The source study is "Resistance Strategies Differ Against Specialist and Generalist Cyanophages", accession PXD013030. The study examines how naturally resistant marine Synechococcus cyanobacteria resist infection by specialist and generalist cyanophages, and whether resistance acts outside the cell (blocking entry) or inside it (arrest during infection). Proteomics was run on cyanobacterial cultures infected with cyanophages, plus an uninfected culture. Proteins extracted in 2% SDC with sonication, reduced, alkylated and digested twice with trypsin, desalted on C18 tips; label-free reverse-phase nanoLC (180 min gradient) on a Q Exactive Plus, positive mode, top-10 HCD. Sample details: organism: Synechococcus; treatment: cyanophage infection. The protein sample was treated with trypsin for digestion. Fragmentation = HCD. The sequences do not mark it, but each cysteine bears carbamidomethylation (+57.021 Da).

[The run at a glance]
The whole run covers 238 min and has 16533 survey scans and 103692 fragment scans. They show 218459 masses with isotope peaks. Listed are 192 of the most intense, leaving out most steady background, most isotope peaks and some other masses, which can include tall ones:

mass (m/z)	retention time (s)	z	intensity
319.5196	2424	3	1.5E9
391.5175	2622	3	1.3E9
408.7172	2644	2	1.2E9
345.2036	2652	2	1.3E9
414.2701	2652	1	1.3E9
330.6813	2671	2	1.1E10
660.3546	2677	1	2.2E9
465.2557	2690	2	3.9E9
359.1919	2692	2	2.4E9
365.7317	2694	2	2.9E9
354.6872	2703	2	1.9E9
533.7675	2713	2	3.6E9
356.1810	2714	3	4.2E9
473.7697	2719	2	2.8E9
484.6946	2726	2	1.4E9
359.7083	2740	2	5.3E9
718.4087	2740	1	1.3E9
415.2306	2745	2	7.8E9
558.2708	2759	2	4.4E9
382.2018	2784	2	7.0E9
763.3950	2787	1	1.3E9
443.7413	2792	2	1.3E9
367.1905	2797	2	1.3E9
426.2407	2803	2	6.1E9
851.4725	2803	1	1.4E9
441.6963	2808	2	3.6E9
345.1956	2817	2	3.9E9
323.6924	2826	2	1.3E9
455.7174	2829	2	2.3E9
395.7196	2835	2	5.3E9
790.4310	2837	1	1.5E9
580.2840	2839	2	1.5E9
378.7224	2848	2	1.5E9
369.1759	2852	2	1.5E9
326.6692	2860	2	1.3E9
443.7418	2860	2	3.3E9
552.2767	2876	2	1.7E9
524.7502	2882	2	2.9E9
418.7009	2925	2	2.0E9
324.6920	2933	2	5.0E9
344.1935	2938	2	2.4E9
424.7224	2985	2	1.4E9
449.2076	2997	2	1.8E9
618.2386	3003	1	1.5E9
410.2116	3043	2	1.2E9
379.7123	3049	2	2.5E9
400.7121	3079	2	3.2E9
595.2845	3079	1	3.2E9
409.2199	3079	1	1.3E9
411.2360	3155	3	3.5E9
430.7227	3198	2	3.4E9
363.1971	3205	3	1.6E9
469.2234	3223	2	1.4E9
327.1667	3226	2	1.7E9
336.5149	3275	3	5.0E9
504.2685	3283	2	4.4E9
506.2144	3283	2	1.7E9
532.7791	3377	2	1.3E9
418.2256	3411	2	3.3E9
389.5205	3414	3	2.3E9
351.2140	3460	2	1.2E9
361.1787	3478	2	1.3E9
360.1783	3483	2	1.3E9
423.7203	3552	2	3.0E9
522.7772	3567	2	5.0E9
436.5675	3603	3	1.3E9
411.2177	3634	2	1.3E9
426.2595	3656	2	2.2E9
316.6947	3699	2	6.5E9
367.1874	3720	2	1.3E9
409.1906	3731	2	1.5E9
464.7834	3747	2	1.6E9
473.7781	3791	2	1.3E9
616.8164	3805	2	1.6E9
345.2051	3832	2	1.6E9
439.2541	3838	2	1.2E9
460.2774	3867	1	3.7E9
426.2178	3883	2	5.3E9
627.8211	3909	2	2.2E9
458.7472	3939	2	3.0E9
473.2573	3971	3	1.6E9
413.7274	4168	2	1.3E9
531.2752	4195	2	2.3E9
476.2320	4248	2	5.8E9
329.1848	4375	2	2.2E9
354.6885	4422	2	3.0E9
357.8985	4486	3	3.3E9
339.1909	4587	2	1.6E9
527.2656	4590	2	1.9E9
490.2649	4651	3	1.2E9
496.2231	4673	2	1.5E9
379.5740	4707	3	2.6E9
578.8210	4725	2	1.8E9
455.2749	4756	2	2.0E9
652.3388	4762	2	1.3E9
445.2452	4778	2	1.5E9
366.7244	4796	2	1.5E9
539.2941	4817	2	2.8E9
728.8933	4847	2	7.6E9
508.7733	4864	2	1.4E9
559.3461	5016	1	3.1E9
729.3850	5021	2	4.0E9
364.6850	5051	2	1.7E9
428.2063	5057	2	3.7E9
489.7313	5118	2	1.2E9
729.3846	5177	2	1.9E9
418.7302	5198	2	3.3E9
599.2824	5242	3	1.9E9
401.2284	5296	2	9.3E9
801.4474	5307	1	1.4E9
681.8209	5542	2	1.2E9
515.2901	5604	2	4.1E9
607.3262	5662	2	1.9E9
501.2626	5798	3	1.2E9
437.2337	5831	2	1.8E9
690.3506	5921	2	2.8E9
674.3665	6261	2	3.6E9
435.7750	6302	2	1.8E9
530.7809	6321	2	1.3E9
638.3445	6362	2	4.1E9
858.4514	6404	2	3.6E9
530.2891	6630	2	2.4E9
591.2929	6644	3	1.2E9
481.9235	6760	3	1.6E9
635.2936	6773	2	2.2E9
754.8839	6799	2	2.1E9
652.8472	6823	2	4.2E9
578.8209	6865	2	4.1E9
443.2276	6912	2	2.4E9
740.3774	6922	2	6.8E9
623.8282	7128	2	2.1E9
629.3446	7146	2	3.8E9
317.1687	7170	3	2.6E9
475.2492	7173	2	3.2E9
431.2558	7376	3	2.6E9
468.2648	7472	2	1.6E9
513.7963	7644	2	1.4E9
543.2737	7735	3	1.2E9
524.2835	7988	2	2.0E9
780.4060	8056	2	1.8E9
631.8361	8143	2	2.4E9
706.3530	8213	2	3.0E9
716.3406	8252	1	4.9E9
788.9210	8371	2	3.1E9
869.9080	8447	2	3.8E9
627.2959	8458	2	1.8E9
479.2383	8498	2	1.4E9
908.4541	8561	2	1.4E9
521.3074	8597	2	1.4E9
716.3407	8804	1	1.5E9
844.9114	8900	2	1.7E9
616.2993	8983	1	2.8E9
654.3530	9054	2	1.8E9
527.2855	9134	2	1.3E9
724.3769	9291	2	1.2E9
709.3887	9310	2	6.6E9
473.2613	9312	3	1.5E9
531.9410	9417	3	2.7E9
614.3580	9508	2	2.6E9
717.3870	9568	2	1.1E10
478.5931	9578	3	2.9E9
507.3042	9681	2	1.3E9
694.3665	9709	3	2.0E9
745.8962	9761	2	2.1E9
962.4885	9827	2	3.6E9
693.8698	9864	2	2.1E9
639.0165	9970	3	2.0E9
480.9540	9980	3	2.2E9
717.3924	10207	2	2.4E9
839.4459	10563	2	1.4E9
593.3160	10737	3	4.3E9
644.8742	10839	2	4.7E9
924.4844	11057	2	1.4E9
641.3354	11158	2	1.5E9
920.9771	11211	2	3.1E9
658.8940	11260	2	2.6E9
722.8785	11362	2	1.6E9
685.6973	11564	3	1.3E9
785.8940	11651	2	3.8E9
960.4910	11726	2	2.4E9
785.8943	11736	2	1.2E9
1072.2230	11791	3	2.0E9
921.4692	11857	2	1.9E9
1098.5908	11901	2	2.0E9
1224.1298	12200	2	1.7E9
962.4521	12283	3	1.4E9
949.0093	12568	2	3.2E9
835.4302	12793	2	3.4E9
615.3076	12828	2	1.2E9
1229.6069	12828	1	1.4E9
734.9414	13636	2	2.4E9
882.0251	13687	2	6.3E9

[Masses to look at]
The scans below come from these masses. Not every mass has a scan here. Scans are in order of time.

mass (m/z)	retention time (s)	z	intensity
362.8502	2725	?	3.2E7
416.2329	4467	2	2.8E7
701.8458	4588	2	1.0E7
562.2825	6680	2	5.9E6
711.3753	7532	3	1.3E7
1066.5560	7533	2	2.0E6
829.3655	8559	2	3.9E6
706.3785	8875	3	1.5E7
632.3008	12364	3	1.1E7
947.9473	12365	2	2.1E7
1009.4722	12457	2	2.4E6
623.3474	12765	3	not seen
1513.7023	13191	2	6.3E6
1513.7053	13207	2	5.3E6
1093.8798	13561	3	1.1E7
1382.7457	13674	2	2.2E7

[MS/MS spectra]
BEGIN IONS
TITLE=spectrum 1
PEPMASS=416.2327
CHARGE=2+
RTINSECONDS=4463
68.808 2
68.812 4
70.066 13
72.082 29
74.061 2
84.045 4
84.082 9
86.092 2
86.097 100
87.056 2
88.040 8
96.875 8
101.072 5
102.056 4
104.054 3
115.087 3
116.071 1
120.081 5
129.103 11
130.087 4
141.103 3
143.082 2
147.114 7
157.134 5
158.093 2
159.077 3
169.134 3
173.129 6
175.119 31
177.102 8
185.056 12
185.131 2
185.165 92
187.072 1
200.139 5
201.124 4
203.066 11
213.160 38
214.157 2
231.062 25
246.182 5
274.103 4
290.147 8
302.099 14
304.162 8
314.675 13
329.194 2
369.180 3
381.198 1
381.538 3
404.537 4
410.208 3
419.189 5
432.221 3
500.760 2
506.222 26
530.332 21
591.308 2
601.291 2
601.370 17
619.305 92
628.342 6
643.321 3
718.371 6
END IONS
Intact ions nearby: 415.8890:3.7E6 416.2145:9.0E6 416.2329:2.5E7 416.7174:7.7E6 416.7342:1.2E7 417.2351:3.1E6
Assigned peaks: 175.12: y1; 290.15: y2; 419.19: y3; 506.22: y4; 619.31: y5; 718.37: y6; 213.16: b2; 158.09: y1-NH3; 601.29: y5-H2O; 185.17: a2; 173.13: LS-CO internal; 201.12: LS internal; 72.08: imm V; 84.05: imm E-H2O; 86.10: imm L/I; 88.04: imm D; 102.06: imm E
First choice: LVLSEDR
Est. probability: 0.99

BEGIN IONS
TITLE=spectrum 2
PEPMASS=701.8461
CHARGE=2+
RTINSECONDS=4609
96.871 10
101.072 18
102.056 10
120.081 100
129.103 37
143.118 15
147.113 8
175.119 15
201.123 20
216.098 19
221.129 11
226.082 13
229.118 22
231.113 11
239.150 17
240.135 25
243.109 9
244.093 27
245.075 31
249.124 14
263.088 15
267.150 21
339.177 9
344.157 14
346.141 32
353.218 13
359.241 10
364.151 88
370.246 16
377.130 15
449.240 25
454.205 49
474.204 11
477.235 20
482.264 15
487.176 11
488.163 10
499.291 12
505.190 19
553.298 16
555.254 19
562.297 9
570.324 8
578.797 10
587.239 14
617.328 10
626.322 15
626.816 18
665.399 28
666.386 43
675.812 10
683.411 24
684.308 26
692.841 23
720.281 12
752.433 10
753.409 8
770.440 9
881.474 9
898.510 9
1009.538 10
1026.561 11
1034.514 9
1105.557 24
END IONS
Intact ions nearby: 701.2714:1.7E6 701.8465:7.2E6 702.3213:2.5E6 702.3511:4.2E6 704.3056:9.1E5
Assigned peaks: 263.09: y2; 377.13: y3; 505.19: y4; 720.28: y6; 370.25: b3; 499.29: b4; 570.32: b5; 683.41: b6; 770.44: b7; 898.51: b8; 1026.56: b9; 245.08: y2-H2O; 487.18: y4-H2O; 488.16: y4-NH3; 239.15: b2-H2O; 240.14: b2-NH3; 353.22: b3-NH3; 482.26: b4-NH3; 553.30: b5-NH3; 665.40: b6-H2O; 666.39: b6-NH3; 752.43: b7-H2O; 753.41: b7-NH3; 881.47: b8-NH3; 1009.54: b9-NH3; 562.30: b10-NH3^2; 626.32: b11-H2O^2; 626.82: b11-NH3^2; 101.07: a1; 692.84: precursor-H2O^2; 344.16: SQQ internal; 102.06: imm E
First choice: QKLEALSQQNED
Est. probability: 0.99

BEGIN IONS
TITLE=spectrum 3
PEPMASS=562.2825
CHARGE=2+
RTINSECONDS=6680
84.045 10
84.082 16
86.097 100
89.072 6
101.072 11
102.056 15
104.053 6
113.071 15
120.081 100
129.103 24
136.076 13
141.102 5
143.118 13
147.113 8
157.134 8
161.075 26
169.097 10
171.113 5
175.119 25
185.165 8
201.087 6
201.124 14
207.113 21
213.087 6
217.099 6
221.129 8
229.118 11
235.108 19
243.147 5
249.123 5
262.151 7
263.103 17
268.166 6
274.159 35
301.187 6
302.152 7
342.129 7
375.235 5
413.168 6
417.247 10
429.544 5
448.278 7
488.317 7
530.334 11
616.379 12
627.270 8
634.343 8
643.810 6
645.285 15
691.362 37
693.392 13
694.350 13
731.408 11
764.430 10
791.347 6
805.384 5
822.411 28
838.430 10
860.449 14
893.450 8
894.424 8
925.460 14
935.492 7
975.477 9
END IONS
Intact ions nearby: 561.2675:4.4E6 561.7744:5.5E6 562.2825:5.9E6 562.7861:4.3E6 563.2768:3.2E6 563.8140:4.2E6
Assigned peaks: 175.12: y1; 262.15: y2; 375.24: y3; 488.32: y4; 616.38: y6; 731.41: y7; 860.45: y8; 975.48: y9; 263.10: b2; 235.11: a2; 84.05: imm E-H2O; 86.10: imm L/I; 102.06: imm E; 120.08: imm F
First choice: FDEDGALISR isolated at M+1
Est. probability: 0.90

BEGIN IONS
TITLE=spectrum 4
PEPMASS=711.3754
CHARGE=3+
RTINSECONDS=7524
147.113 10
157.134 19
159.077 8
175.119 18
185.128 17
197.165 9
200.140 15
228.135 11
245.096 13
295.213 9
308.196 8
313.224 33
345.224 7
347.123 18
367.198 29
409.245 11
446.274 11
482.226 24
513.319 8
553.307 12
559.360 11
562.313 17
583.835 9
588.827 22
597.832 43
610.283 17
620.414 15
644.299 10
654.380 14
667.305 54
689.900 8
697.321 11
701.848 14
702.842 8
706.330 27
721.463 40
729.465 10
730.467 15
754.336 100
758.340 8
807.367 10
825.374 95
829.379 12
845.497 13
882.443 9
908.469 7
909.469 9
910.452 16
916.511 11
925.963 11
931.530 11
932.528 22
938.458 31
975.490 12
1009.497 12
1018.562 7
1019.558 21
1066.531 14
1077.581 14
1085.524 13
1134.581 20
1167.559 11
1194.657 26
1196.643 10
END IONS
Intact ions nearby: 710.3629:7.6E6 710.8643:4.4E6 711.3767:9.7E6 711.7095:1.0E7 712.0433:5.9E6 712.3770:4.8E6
Assigned peaks: 147.11: y1; 367.20: y3; 482.23: y4; 610.28: y6; 667.31: y7; 754.34: y8; 825.37: y9; 938.46: y10; 1009.50: y11; 1167.56: y13; 706.33: y15^2; 910.45: y19^2; 200.14: b2; 313.22: b3; 620.41: b6; 721.46: b7; 562.31: b11^2; 1194.66: b12; 597.83: b12^2; 654.38: b13^2; 807.37: y9-H2O; 697.32: y15-H2O^2; 295.21: b3-H2O; 553.31: b11-H2O^2; 588.83: b12-H2O^2; 157.13: AL-CO internal; 159.08: TG internal; 185.13: AL internal; 245.10: PM[Oxidation] internal; 308.20: LPP internal; 409.25: PPLT internal
First choice: KALPPLTPM[Oxidation]TGALASGGAN[Deamidated]GYK
Est. probability: 0.95

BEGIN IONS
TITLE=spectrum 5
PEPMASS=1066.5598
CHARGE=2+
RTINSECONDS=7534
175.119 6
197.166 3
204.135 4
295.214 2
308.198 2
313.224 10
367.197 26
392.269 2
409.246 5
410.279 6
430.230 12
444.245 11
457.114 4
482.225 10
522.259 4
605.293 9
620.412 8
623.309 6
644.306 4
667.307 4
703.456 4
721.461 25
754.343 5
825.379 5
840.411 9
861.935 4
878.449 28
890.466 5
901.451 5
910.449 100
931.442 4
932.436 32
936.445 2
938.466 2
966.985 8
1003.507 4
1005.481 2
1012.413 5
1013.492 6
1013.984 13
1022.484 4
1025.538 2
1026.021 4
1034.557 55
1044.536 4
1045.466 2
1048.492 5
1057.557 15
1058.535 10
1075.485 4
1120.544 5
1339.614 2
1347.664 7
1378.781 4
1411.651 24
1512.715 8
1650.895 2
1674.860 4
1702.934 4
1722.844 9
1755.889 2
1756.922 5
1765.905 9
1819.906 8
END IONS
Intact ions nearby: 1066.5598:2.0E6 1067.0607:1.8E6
The same neutral mass as scan 4, in a different charge state and at about the same time. Recurring here: that scan's b7, y3, y4, y7, y8, y9, y10 and y19^2.
Assigned peaks: 367.20: y3; 482.23: y4; 667.31: y7; 754.34: y8; 825.38: y9; 938.47: y10; 1411.65: y15; 1512.72: y16; 1722.84: y18; 861.94: y18^2; 1819.91: y19; 910.45: y19^2; 966.99: y20^2; 313.22: b3; 410.28: b4; 620.41: b6; 721.46: b7; 1378.78: b14; 1650.90: b18; 1765.91: b19; 1048.49: y12-H2O; 1347.66: y15-CH4SO; 1755.89: y19-CH4SO; 878.45: y19-CH4SO^2; 901.45: y19-H2O^2; 295.21: b3-H2O; 392.27: b4-H2O; 703.46: b7-H2O; 1034.56: precursor-CH4SO^2; 1057.56: precursor-H2O^2; 308.20: LPP internal; 409.25: PPLT internal
First choice: KALPPLTPM[Oxidation]TGALASGGAN[Deamidated]GYK
Est. probability: 0.98

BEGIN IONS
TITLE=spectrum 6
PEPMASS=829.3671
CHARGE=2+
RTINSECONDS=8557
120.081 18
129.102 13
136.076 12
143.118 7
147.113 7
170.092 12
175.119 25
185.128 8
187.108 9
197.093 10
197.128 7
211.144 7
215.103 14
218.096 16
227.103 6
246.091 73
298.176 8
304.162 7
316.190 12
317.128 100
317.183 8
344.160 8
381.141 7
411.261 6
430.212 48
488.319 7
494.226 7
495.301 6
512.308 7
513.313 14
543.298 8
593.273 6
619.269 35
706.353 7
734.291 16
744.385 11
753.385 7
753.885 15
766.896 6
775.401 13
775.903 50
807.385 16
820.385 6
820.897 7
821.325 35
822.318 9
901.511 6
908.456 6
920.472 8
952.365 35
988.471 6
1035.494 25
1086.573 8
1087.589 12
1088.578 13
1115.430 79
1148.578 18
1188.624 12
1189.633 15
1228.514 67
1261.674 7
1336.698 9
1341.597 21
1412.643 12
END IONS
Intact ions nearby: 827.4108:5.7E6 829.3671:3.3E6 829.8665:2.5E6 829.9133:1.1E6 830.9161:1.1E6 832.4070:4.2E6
Assigned peaks: 175.12: y1; 304.16: y2; 619.27: y5; 734.29: y6; 821.33: y7; 952.37: y8; 1115.43: y9; 1228.51: y10; 1341.60: y11; 1412.64: y12; 246.09: b2; 317.13: b3; 430.21: b4; 543.30: b5; 706.35: b6; 218.10: a2; 185.13: AI internal; 136.08: imm Y
First choice: NMAIIYMSN[Deamidated]GEEER
Est. probability: 0.99

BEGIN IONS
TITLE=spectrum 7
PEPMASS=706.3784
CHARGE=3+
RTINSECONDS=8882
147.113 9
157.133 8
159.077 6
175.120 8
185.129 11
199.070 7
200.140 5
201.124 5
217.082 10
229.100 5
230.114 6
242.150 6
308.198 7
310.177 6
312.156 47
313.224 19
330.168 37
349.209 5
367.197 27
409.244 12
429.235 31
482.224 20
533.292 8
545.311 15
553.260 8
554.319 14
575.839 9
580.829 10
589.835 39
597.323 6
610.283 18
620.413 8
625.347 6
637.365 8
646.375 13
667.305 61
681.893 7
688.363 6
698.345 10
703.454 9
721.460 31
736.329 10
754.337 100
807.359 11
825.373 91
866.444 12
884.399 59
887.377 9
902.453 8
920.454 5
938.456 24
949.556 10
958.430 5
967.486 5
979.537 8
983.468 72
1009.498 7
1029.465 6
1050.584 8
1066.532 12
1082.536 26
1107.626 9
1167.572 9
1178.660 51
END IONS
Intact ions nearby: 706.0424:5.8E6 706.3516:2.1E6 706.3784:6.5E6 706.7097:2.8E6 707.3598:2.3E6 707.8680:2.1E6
Assigned peaks: 147.11: y1; 310.18: y2; 367.20: y3; 482.22: y4; 553.26: y5; 610.28: y6; 667.31: y7; 754.34: y8; 825.37: y9; 938.46: y10; 1009.50: y11; 1167.57: y13; 902.45: y19^2; 200.14: b2; 313.22: b3; 620.41: b6; 721.46: b7; 949.56: b9; 1107.63: b11; 554.32: b11^2; 1178.66: b12; 589.84: b12^2; 646.38: b13^2; 681.89: b14^2; 736.33: y8-H2O; 807.36: y9-H2O; 920.45: y10-H2O; 703.45: b7-H2O; 545.31: b11-H2O^2; 580.83: b12-H2O^2; 637.37: b13-H2O^2; 157.13: AL-CO internal; 159.08: TG internal; 185.13: AL internal; 229.10: PM internal; 230.11: TGA internal; 242.15: GAL internal; 308.20: LPP internal; 409.24: PPLT internal
First choice: KALPPLTPMTGALASGGAN[Deamidated]GYK isolated at M+1
Est. probability: 0.90

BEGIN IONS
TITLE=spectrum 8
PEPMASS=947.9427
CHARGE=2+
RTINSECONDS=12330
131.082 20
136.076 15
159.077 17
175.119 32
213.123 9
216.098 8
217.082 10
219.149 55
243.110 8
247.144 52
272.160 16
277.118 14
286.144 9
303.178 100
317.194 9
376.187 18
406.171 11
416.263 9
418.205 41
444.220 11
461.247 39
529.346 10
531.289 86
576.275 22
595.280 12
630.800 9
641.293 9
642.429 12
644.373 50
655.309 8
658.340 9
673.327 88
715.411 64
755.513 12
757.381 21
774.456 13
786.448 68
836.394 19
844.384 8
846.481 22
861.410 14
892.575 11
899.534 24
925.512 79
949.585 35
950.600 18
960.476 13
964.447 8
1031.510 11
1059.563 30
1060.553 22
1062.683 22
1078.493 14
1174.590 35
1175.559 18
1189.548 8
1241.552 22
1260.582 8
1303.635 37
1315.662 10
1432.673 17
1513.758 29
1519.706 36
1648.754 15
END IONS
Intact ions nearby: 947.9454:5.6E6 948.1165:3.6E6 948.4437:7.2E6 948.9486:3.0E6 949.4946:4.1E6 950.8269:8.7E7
Assigned peaks: 175.12: y1; 303.18: y2; 418.21: y3; 531.29: y4; 644.37: y5; 715.41: y6; 786.45: y7; 899.53: y8; 1059.56: y9; 1174.59: y10; 1303.64: y11; 1432.67: y12; 1519.71: y13; 1648.75: y14; 247.14: b2; 376.19: b3; 219.15: a2; 217.08: ES internal; 277.12: FE internal
First choice: VFESEEDCLAAILDQR
Est. probability: 0.90

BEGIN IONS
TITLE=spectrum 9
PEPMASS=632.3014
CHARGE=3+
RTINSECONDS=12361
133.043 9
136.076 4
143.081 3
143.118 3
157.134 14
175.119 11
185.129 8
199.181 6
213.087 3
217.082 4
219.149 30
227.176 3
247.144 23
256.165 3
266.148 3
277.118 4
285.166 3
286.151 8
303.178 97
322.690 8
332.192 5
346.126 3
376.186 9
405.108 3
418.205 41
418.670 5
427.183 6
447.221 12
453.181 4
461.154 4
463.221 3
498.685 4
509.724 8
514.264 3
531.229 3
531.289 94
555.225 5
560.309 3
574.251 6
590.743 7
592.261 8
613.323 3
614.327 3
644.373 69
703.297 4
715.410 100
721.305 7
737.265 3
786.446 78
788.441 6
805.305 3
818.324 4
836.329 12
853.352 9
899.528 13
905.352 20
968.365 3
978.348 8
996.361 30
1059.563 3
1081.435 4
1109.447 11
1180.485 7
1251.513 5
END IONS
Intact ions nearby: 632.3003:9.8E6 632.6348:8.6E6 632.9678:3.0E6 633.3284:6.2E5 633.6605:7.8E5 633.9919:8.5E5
Same neutral mass as scan 8, in a different charge state. Recurring here: scan 8's y2, y3, y4, y5, y6, y7, y8 and y9.
Assigned peaks: 175.12: y1; 303.18: y2; 418.21: y3; 531.29: y4; 266.15: y4^2; 644.37: y5; 322.69: y5^2; 715.41: y6; 786.45: y7; 899.53: y8; 1059.56: y9; 247.14: b2; 376.19: b3; 463.22: b4; 592.26: b5; 721.31: b6; 836.33: b7; 996.36: b8; 1109.45: b9; 1180.49: b10; 1251.51: b11; 285.17: y2-H2O; 286.15: y2-NH3; 514.26: y4-NH3; 574.25: b5-H2O; 703.30: b6-H2O; 818.32: b7-H2O; 978.35: b8-H2O; 219.15: a2; 968.37: a8; 143.08: AA internal; 157.13: LA-CO internal; 185.13: LA internal; 199.18: IL-CO internal; 217.08: ES internal; 227.18: IL internal; 256.17: LAA internal; 277.12: FE internal; 346.13: ESE internal; 405.11: EDC internal; 461.15: SEED internal; 133.04: imm C(cam)
First choice: VFESEEDCLAAILDQR
Est. probability: 0.99

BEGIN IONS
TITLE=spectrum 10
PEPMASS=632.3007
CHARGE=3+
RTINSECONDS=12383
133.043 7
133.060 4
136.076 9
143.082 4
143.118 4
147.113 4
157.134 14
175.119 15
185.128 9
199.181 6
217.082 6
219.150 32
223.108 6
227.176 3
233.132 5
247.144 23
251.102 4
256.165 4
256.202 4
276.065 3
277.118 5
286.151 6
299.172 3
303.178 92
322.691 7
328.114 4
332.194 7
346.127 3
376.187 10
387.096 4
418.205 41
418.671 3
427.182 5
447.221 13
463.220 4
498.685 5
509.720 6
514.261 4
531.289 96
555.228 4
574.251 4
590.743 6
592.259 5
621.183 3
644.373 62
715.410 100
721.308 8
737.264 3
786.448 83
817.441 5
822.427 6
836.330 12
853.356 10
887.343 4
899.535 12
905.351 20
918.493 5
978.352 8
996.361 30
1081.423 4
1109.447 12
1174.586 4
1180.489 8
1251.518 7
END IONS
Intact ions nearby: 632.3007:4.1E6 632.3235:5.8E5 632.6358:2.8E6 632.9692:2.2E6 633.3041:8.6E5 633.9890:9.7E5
The same precursor as scan 9 and at about the same time. Recurring here: scan 9's y2, y3, y4, y5, y5^2, y6, y7 and y8.
Assigned peaks: 175.12: y1; 303.18: y2; 418.21: y3; 531.29: y4; 644.37: y5; 322.69: y5^2; 715.41: y6; 786.45: y7; 899.54: y8; 1174.59: y10; 247.14: b2; 376.19: b3; 463.22: b4; 592.26: b5; 721.31: b6; 836.33: b7; 996.36: b8; 1109.45: b9; 1180.49: b10; 1251.52: b11; 286.15: y2-NH3; 514.26: y4-NH3; 574.25: b5-H2O; 978.35: b8-H2O; 219.15: a2; 143.08: AA internal; 157.13: LA-CO internal; 185.13: LA internal; 199.18: IL-CO internal; 217.08: ES internal; 227.18: IL internal; 256.17: LAA internal; 276.07: DC internal; 277.12: FE internal; 328.11: ESE-H2O internal; 346.13: ESE internal; 133.04: imm C(cam)
First choice: VFESEEDCLAAILDQR
Est. probability: 0.99

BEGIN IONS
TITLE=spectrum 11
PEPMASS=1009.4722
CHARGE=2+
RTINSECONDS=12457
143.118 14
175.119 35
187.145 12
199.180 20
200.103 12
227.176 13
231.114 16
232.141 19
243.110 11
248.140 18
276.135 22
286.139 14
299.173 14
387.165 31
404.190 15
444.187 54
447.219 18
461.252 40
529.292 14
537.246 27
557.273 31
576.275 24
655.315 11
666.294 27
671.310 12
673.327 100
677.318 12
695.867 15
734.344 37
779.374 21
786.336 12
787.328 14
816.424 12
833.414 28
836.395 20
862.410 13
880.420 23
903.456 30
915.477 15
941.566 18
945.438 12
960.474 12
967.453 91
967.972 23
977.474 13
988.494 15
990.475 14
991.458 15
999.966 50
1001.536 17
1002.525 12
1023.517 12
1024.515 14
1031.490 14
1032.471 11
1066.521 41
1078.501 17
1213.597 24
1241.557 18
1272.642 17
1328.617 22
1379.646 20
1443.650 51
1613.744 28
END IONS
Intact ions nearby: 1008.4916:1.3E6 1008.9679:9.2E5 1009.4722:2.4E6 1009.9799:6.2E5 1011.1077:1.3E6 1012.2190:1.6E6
Assigned peaks: 175.12: y1; 537.25: y4; 666.29: y5; 779.37: y6; 880.42: y7; 967.45: y8; 1066.52: y9; 1213.60: y10; 1328.62: y11; 1443.65: y12; 1613.74: y14; 276.14: b2; 404.19: b3; 816.42: y7-CH4SO; 862.41: y7-H2O; 903.46: y8-CH4SO; 1002.53: y9-CH4SO; 1379.65: y12-CH4SO; 387.17: b3-NH3; 444.19: b4-NH3; 557.27: b5-NH3; 671.31: b6-H2O; 786.34: b7-H2O; 787.33: b7-NH3; 1032.47: b9-H2O; 248.14: a2; 999.97: precursor-H2O^2; 286.14: GID internal; 299.17: QGI internal
First choice: QFQGIDDFVSTLETM[Oxidation]NR isolated at M+1
Est. probability: 0.99

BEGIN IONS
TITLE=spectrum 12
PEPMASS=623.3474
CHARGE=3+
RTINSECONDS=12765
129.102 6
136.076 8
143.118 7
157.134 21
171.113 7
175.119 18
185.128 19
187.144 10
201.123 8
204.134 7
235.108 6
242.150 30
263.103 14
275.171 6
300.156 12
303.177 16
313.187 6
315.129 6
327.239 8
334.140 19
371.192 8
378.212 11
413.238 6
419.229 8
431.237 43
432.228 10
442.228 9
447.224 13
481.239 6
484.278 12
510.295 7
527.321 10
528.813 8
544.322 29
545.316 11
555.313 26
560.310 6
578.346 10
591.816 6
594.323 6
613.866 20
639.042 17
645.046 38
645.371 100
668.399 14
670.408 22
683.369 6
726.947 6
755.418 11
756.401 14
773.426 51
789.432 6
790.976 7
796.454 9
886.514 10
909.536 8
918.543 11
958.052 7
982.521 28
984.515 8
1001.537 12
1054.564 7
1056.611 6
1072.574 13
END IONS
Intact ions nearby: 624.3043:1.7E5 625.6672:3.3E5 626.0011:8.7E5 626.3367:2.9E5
Assigned peaks: 175.12: y1; 303.18: y2; 431.24: y3; 544.32: y4; 645.37: y5; 773.43: y6; 886.51: y7; 1001.54: y8; 1072.57: y9; 185.13: b2; 242.15: b3; 484.28: b5; 555.31: b6; 668.40: b7; 796.45: b8; 982.52: b10; 755.42: y6-H2O; 756.40: y6-NH3; 378.21: y6-H2O^2; 984.52: y8-NH3; 1054.56: y9-H2O; 591.82: y10-H2O^2; 157.13: a2; 527.32: a6; 143.12: GL-CO internal; 171.11: GL internal; 300.16: GLE internal; 313.19: ALQ internal; 315.13: QAD internal; 371.19: AGLE internal; 442.23: EALQ internal
First choice: LAGLEALQADLQTIQQR
Est. probability: 0.99

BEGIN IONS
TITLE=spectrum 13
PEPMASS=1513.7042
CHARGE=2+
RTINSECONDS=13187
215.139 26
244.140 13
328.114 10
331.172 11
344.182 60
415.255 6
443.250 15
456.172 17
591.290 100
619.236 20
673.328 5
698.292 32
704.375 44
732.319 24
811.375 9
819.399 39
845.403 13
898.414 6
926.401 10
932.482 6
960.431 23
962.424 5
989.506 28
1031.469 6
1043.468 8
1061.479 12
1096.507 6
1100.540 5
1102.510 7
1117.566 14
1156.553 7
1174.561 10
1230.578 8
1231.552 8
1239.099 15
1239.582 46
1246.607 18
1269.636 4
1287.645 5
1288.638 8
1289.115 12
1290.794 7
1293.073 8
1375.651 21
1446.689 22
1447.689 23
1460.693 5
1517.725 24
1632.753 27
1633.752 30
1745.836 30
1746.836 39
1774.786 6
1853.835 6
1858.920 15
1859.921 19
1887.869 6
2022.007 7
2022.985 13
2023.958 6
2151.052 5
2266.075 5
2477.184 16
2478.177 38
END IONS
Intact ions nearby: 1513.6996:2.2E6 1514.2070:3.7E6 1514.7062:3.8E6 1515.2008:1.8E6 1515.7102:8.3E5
Assigned peaks: 698.29: y5; 811.38: y6; 926.40: y7; 1096.51: y9; 215.14: b2; 344.18: b3; 443.25: b4; 898.41: b8; 1061.48: b9; 1174.56: b10; 1287.65: b11; 1043.47: b9-H2O; 1156.55: b10-H2O; 1269.64: b11-H2O; 415.26: a4
First choice: TIEVPDDQYILDAAEEQGIDLP[Oxidation]YSCR
Est. probability: 0.35

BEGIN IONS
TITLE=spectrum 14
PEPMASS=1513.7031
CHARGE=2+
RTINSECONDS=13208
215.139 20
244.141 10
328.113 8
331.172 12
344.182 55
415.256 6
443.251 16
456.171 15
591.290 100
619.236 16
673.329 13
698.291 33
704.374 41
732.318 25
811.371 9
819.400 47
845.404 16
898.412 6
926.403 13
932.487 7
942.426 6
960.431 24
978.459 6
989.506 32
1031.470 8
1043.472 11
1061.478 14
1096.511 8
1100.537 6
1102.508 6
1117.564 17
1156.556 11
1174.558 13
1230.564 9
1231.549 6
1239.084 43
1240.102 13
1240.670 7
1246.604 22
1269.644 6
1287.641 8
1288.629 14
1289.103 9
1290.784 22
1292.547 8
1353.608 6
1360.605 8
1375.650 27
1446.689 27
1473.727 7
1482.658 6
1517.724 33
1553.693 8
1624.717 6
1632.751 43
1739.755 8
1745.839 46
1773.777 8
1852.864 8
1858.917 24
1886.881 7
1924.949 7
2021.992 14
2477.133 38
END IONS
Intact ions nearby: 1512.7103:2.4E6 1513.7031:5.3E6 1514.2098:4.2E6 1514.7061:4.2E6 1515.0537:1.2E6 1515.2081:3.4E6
Assigned peaks: 698.29: y5; 811.37: y6; 926.40: y7; 1096.51: y9; 1353.61: y11; 1482.66: y12; 1553.69: y13; 1624.72: y14; 1739.76: y15; 215.14: b2; 344.18: b3; 443.25: b4; 898.41: b8; 1061.48: b9; 1174.56: b10; 1287.64: b11; 1473.73: b13; 1043.47: b9-H2O; 1156.56: b10-H2O; 1269.64: b11-H2O; 415.26: a4; 328.11: PDD internal; 456.17: PDDQ internal; 619.24: PDDQY internal; 732.32: PDDQYI internal
First choice: TIEVPDDQYILDAAEEQGIDLP[Oxidation]YSCR
Est. probability: 0.70

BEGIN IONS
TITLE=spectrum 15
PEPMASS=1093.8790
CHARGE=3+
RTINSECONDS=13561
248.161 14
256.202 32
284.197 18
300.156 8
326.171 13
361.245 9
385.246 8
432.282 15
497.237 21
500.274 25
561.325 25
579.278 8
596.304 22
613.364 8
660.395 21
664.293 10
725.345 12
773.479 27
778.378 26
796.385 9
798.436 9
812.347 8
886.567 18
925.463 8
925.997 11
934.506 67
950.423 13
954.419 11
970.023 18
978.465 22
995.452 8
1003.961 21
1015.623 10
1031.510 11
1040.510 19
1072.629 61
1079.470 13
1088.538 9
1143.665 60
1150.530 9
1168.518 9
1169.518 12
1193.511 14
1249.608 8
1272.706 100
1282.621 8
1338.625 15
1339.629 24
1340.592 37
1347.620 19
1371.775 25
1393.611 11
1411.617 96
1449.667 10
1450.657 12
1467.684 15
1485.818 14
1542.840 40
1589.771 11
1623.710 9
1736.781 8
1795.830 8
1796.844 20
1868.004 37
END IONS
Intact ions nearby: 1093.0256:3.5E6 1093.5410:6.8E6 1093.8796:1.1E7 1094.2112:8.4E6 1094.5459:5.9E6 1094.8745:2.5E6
Assigned peaks: 248.16: y2; 361.25: y3; 432.28: y4; 561.33: y5; 660.40: y6; 773.48: y7; 886.57: y8; 1072.63: y10; 1143.67: y11; 1272.71: y12; 1371.78: y13; 1485.82: y14; 1542.84: y15; 1868.00: y18; 934.51: y18^2; 970.02: y19^2; 778.38: b8; 950.42: b10; 1079.47: b11; 1193.51: b13; 1340.59: b14; 1411.62: b15; 1623.71: b17; 812.35: b17^2; 1736.78: b18; 954.42: b20^2; 1003.96: b21^2; 926.00: y18-NH3^2; 1347.62: b15-CH4SO; 1393.61: b15-H2O; 995.45: b21-NH3^2; 300.16: VEA internal; 326.17: PDL internal; 497.24: PDLGN internal; 596.30: PDLGNV internal
First choice: AKGM[Oxidation]STSVGDEGGFAPDLGNVEAGEILVEAITK isolated at M+1
Est. probability: 0.99

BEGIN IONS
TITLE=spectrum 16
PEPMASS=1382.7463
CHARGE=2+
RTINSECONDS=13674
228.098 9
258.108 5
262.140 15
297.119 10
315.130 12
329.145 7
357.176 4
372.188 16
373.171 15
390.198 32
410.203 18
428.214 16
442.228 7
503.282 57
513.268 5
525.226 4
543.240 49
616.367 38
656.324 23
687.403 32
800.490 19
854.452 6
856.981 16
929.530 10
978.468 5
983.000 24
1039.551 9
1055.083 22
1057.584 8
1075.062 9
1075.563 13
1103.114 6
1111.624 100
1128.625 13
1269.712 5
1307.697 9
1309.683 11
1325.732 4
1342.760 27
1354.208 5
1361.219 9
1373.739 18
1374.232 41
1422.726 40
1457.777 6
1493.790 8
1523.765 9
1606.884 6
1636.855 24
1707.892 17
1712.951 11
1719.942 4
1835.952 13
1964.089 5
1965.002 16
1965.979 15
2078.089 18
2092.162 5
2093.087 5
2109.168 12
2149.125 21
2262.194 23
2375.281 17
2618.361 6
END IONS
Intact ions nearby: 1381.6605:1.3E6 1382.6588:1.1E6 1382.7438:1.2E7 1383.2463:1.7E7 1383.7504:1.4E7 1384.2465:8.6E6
Assigned peaks: 2109.17: y19; 1055.08: y19^2; 854.45: b8; 1493.79: b14; 1606.88: b15; 1719.94: b16; 1636.86: y15-NH3; 1373.74: precursor-NH3^2; 1374.23: precursor-NH3^2 13C
First choice: LEALLDQAQQAGRVLIGGEINRDQR isolated at M+1
Est. probability: 0.40
Runners-up: LEALLDQAQQAGRVLIGGEINRDQ[Deamidated]R, probability 0.10; LEALLDQAQQAGRVLIGGEIN[Deamidated]RDQR, probability 0.05
Either deamidation, or the instrument picked a heavier isotope.

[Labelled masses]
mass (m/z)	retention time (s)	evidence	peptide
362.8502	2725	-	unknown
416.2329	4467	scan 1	LVLSEDR
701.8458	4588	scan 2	QKLEALSQQNED
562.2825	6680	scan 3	FDEDGALISR isolated at M+1
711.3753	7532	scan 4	KALPPLTPM[Oxidation]TGALASGGAN[Deamidated]GYK
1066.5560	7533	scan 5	KALPPLTPM[Oxidation]TGALASGGAN[Deamidated]GYK
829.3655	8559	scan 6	NMAIIYMSN[Deamidated]GEEER
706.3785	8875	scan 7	KALPPLTPMTGALASGGAN[Deamidated]GYK isolated at M+1
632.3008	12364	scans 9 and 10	VFESEEDCLAAILDQR
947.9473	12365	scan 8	VFESEEDCLAAILDQR
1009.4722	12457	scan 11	QFQGIDDFVSTLETM[Oxidation]NR isolated at M+1
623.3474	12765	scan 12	LAGLEALQADLQTIQQR
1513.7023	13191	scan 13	TIEVPDDQYILDAAEEQGIDLP[Oxidation]YSCR (only a guess)
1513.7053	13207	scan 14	TIEVPDDQYILDAAEEQGIDLP[Oxidation]YSCR (uncertain)
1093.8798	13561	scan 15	AKGM[Oxidation]STSVGDEGGFAPDLGNVEAGEILVEAITK isolated at M+1
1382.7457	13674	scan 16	LEALLDQAQQAGRVLIGGEINRDQR isolated at M+1 (only a guess)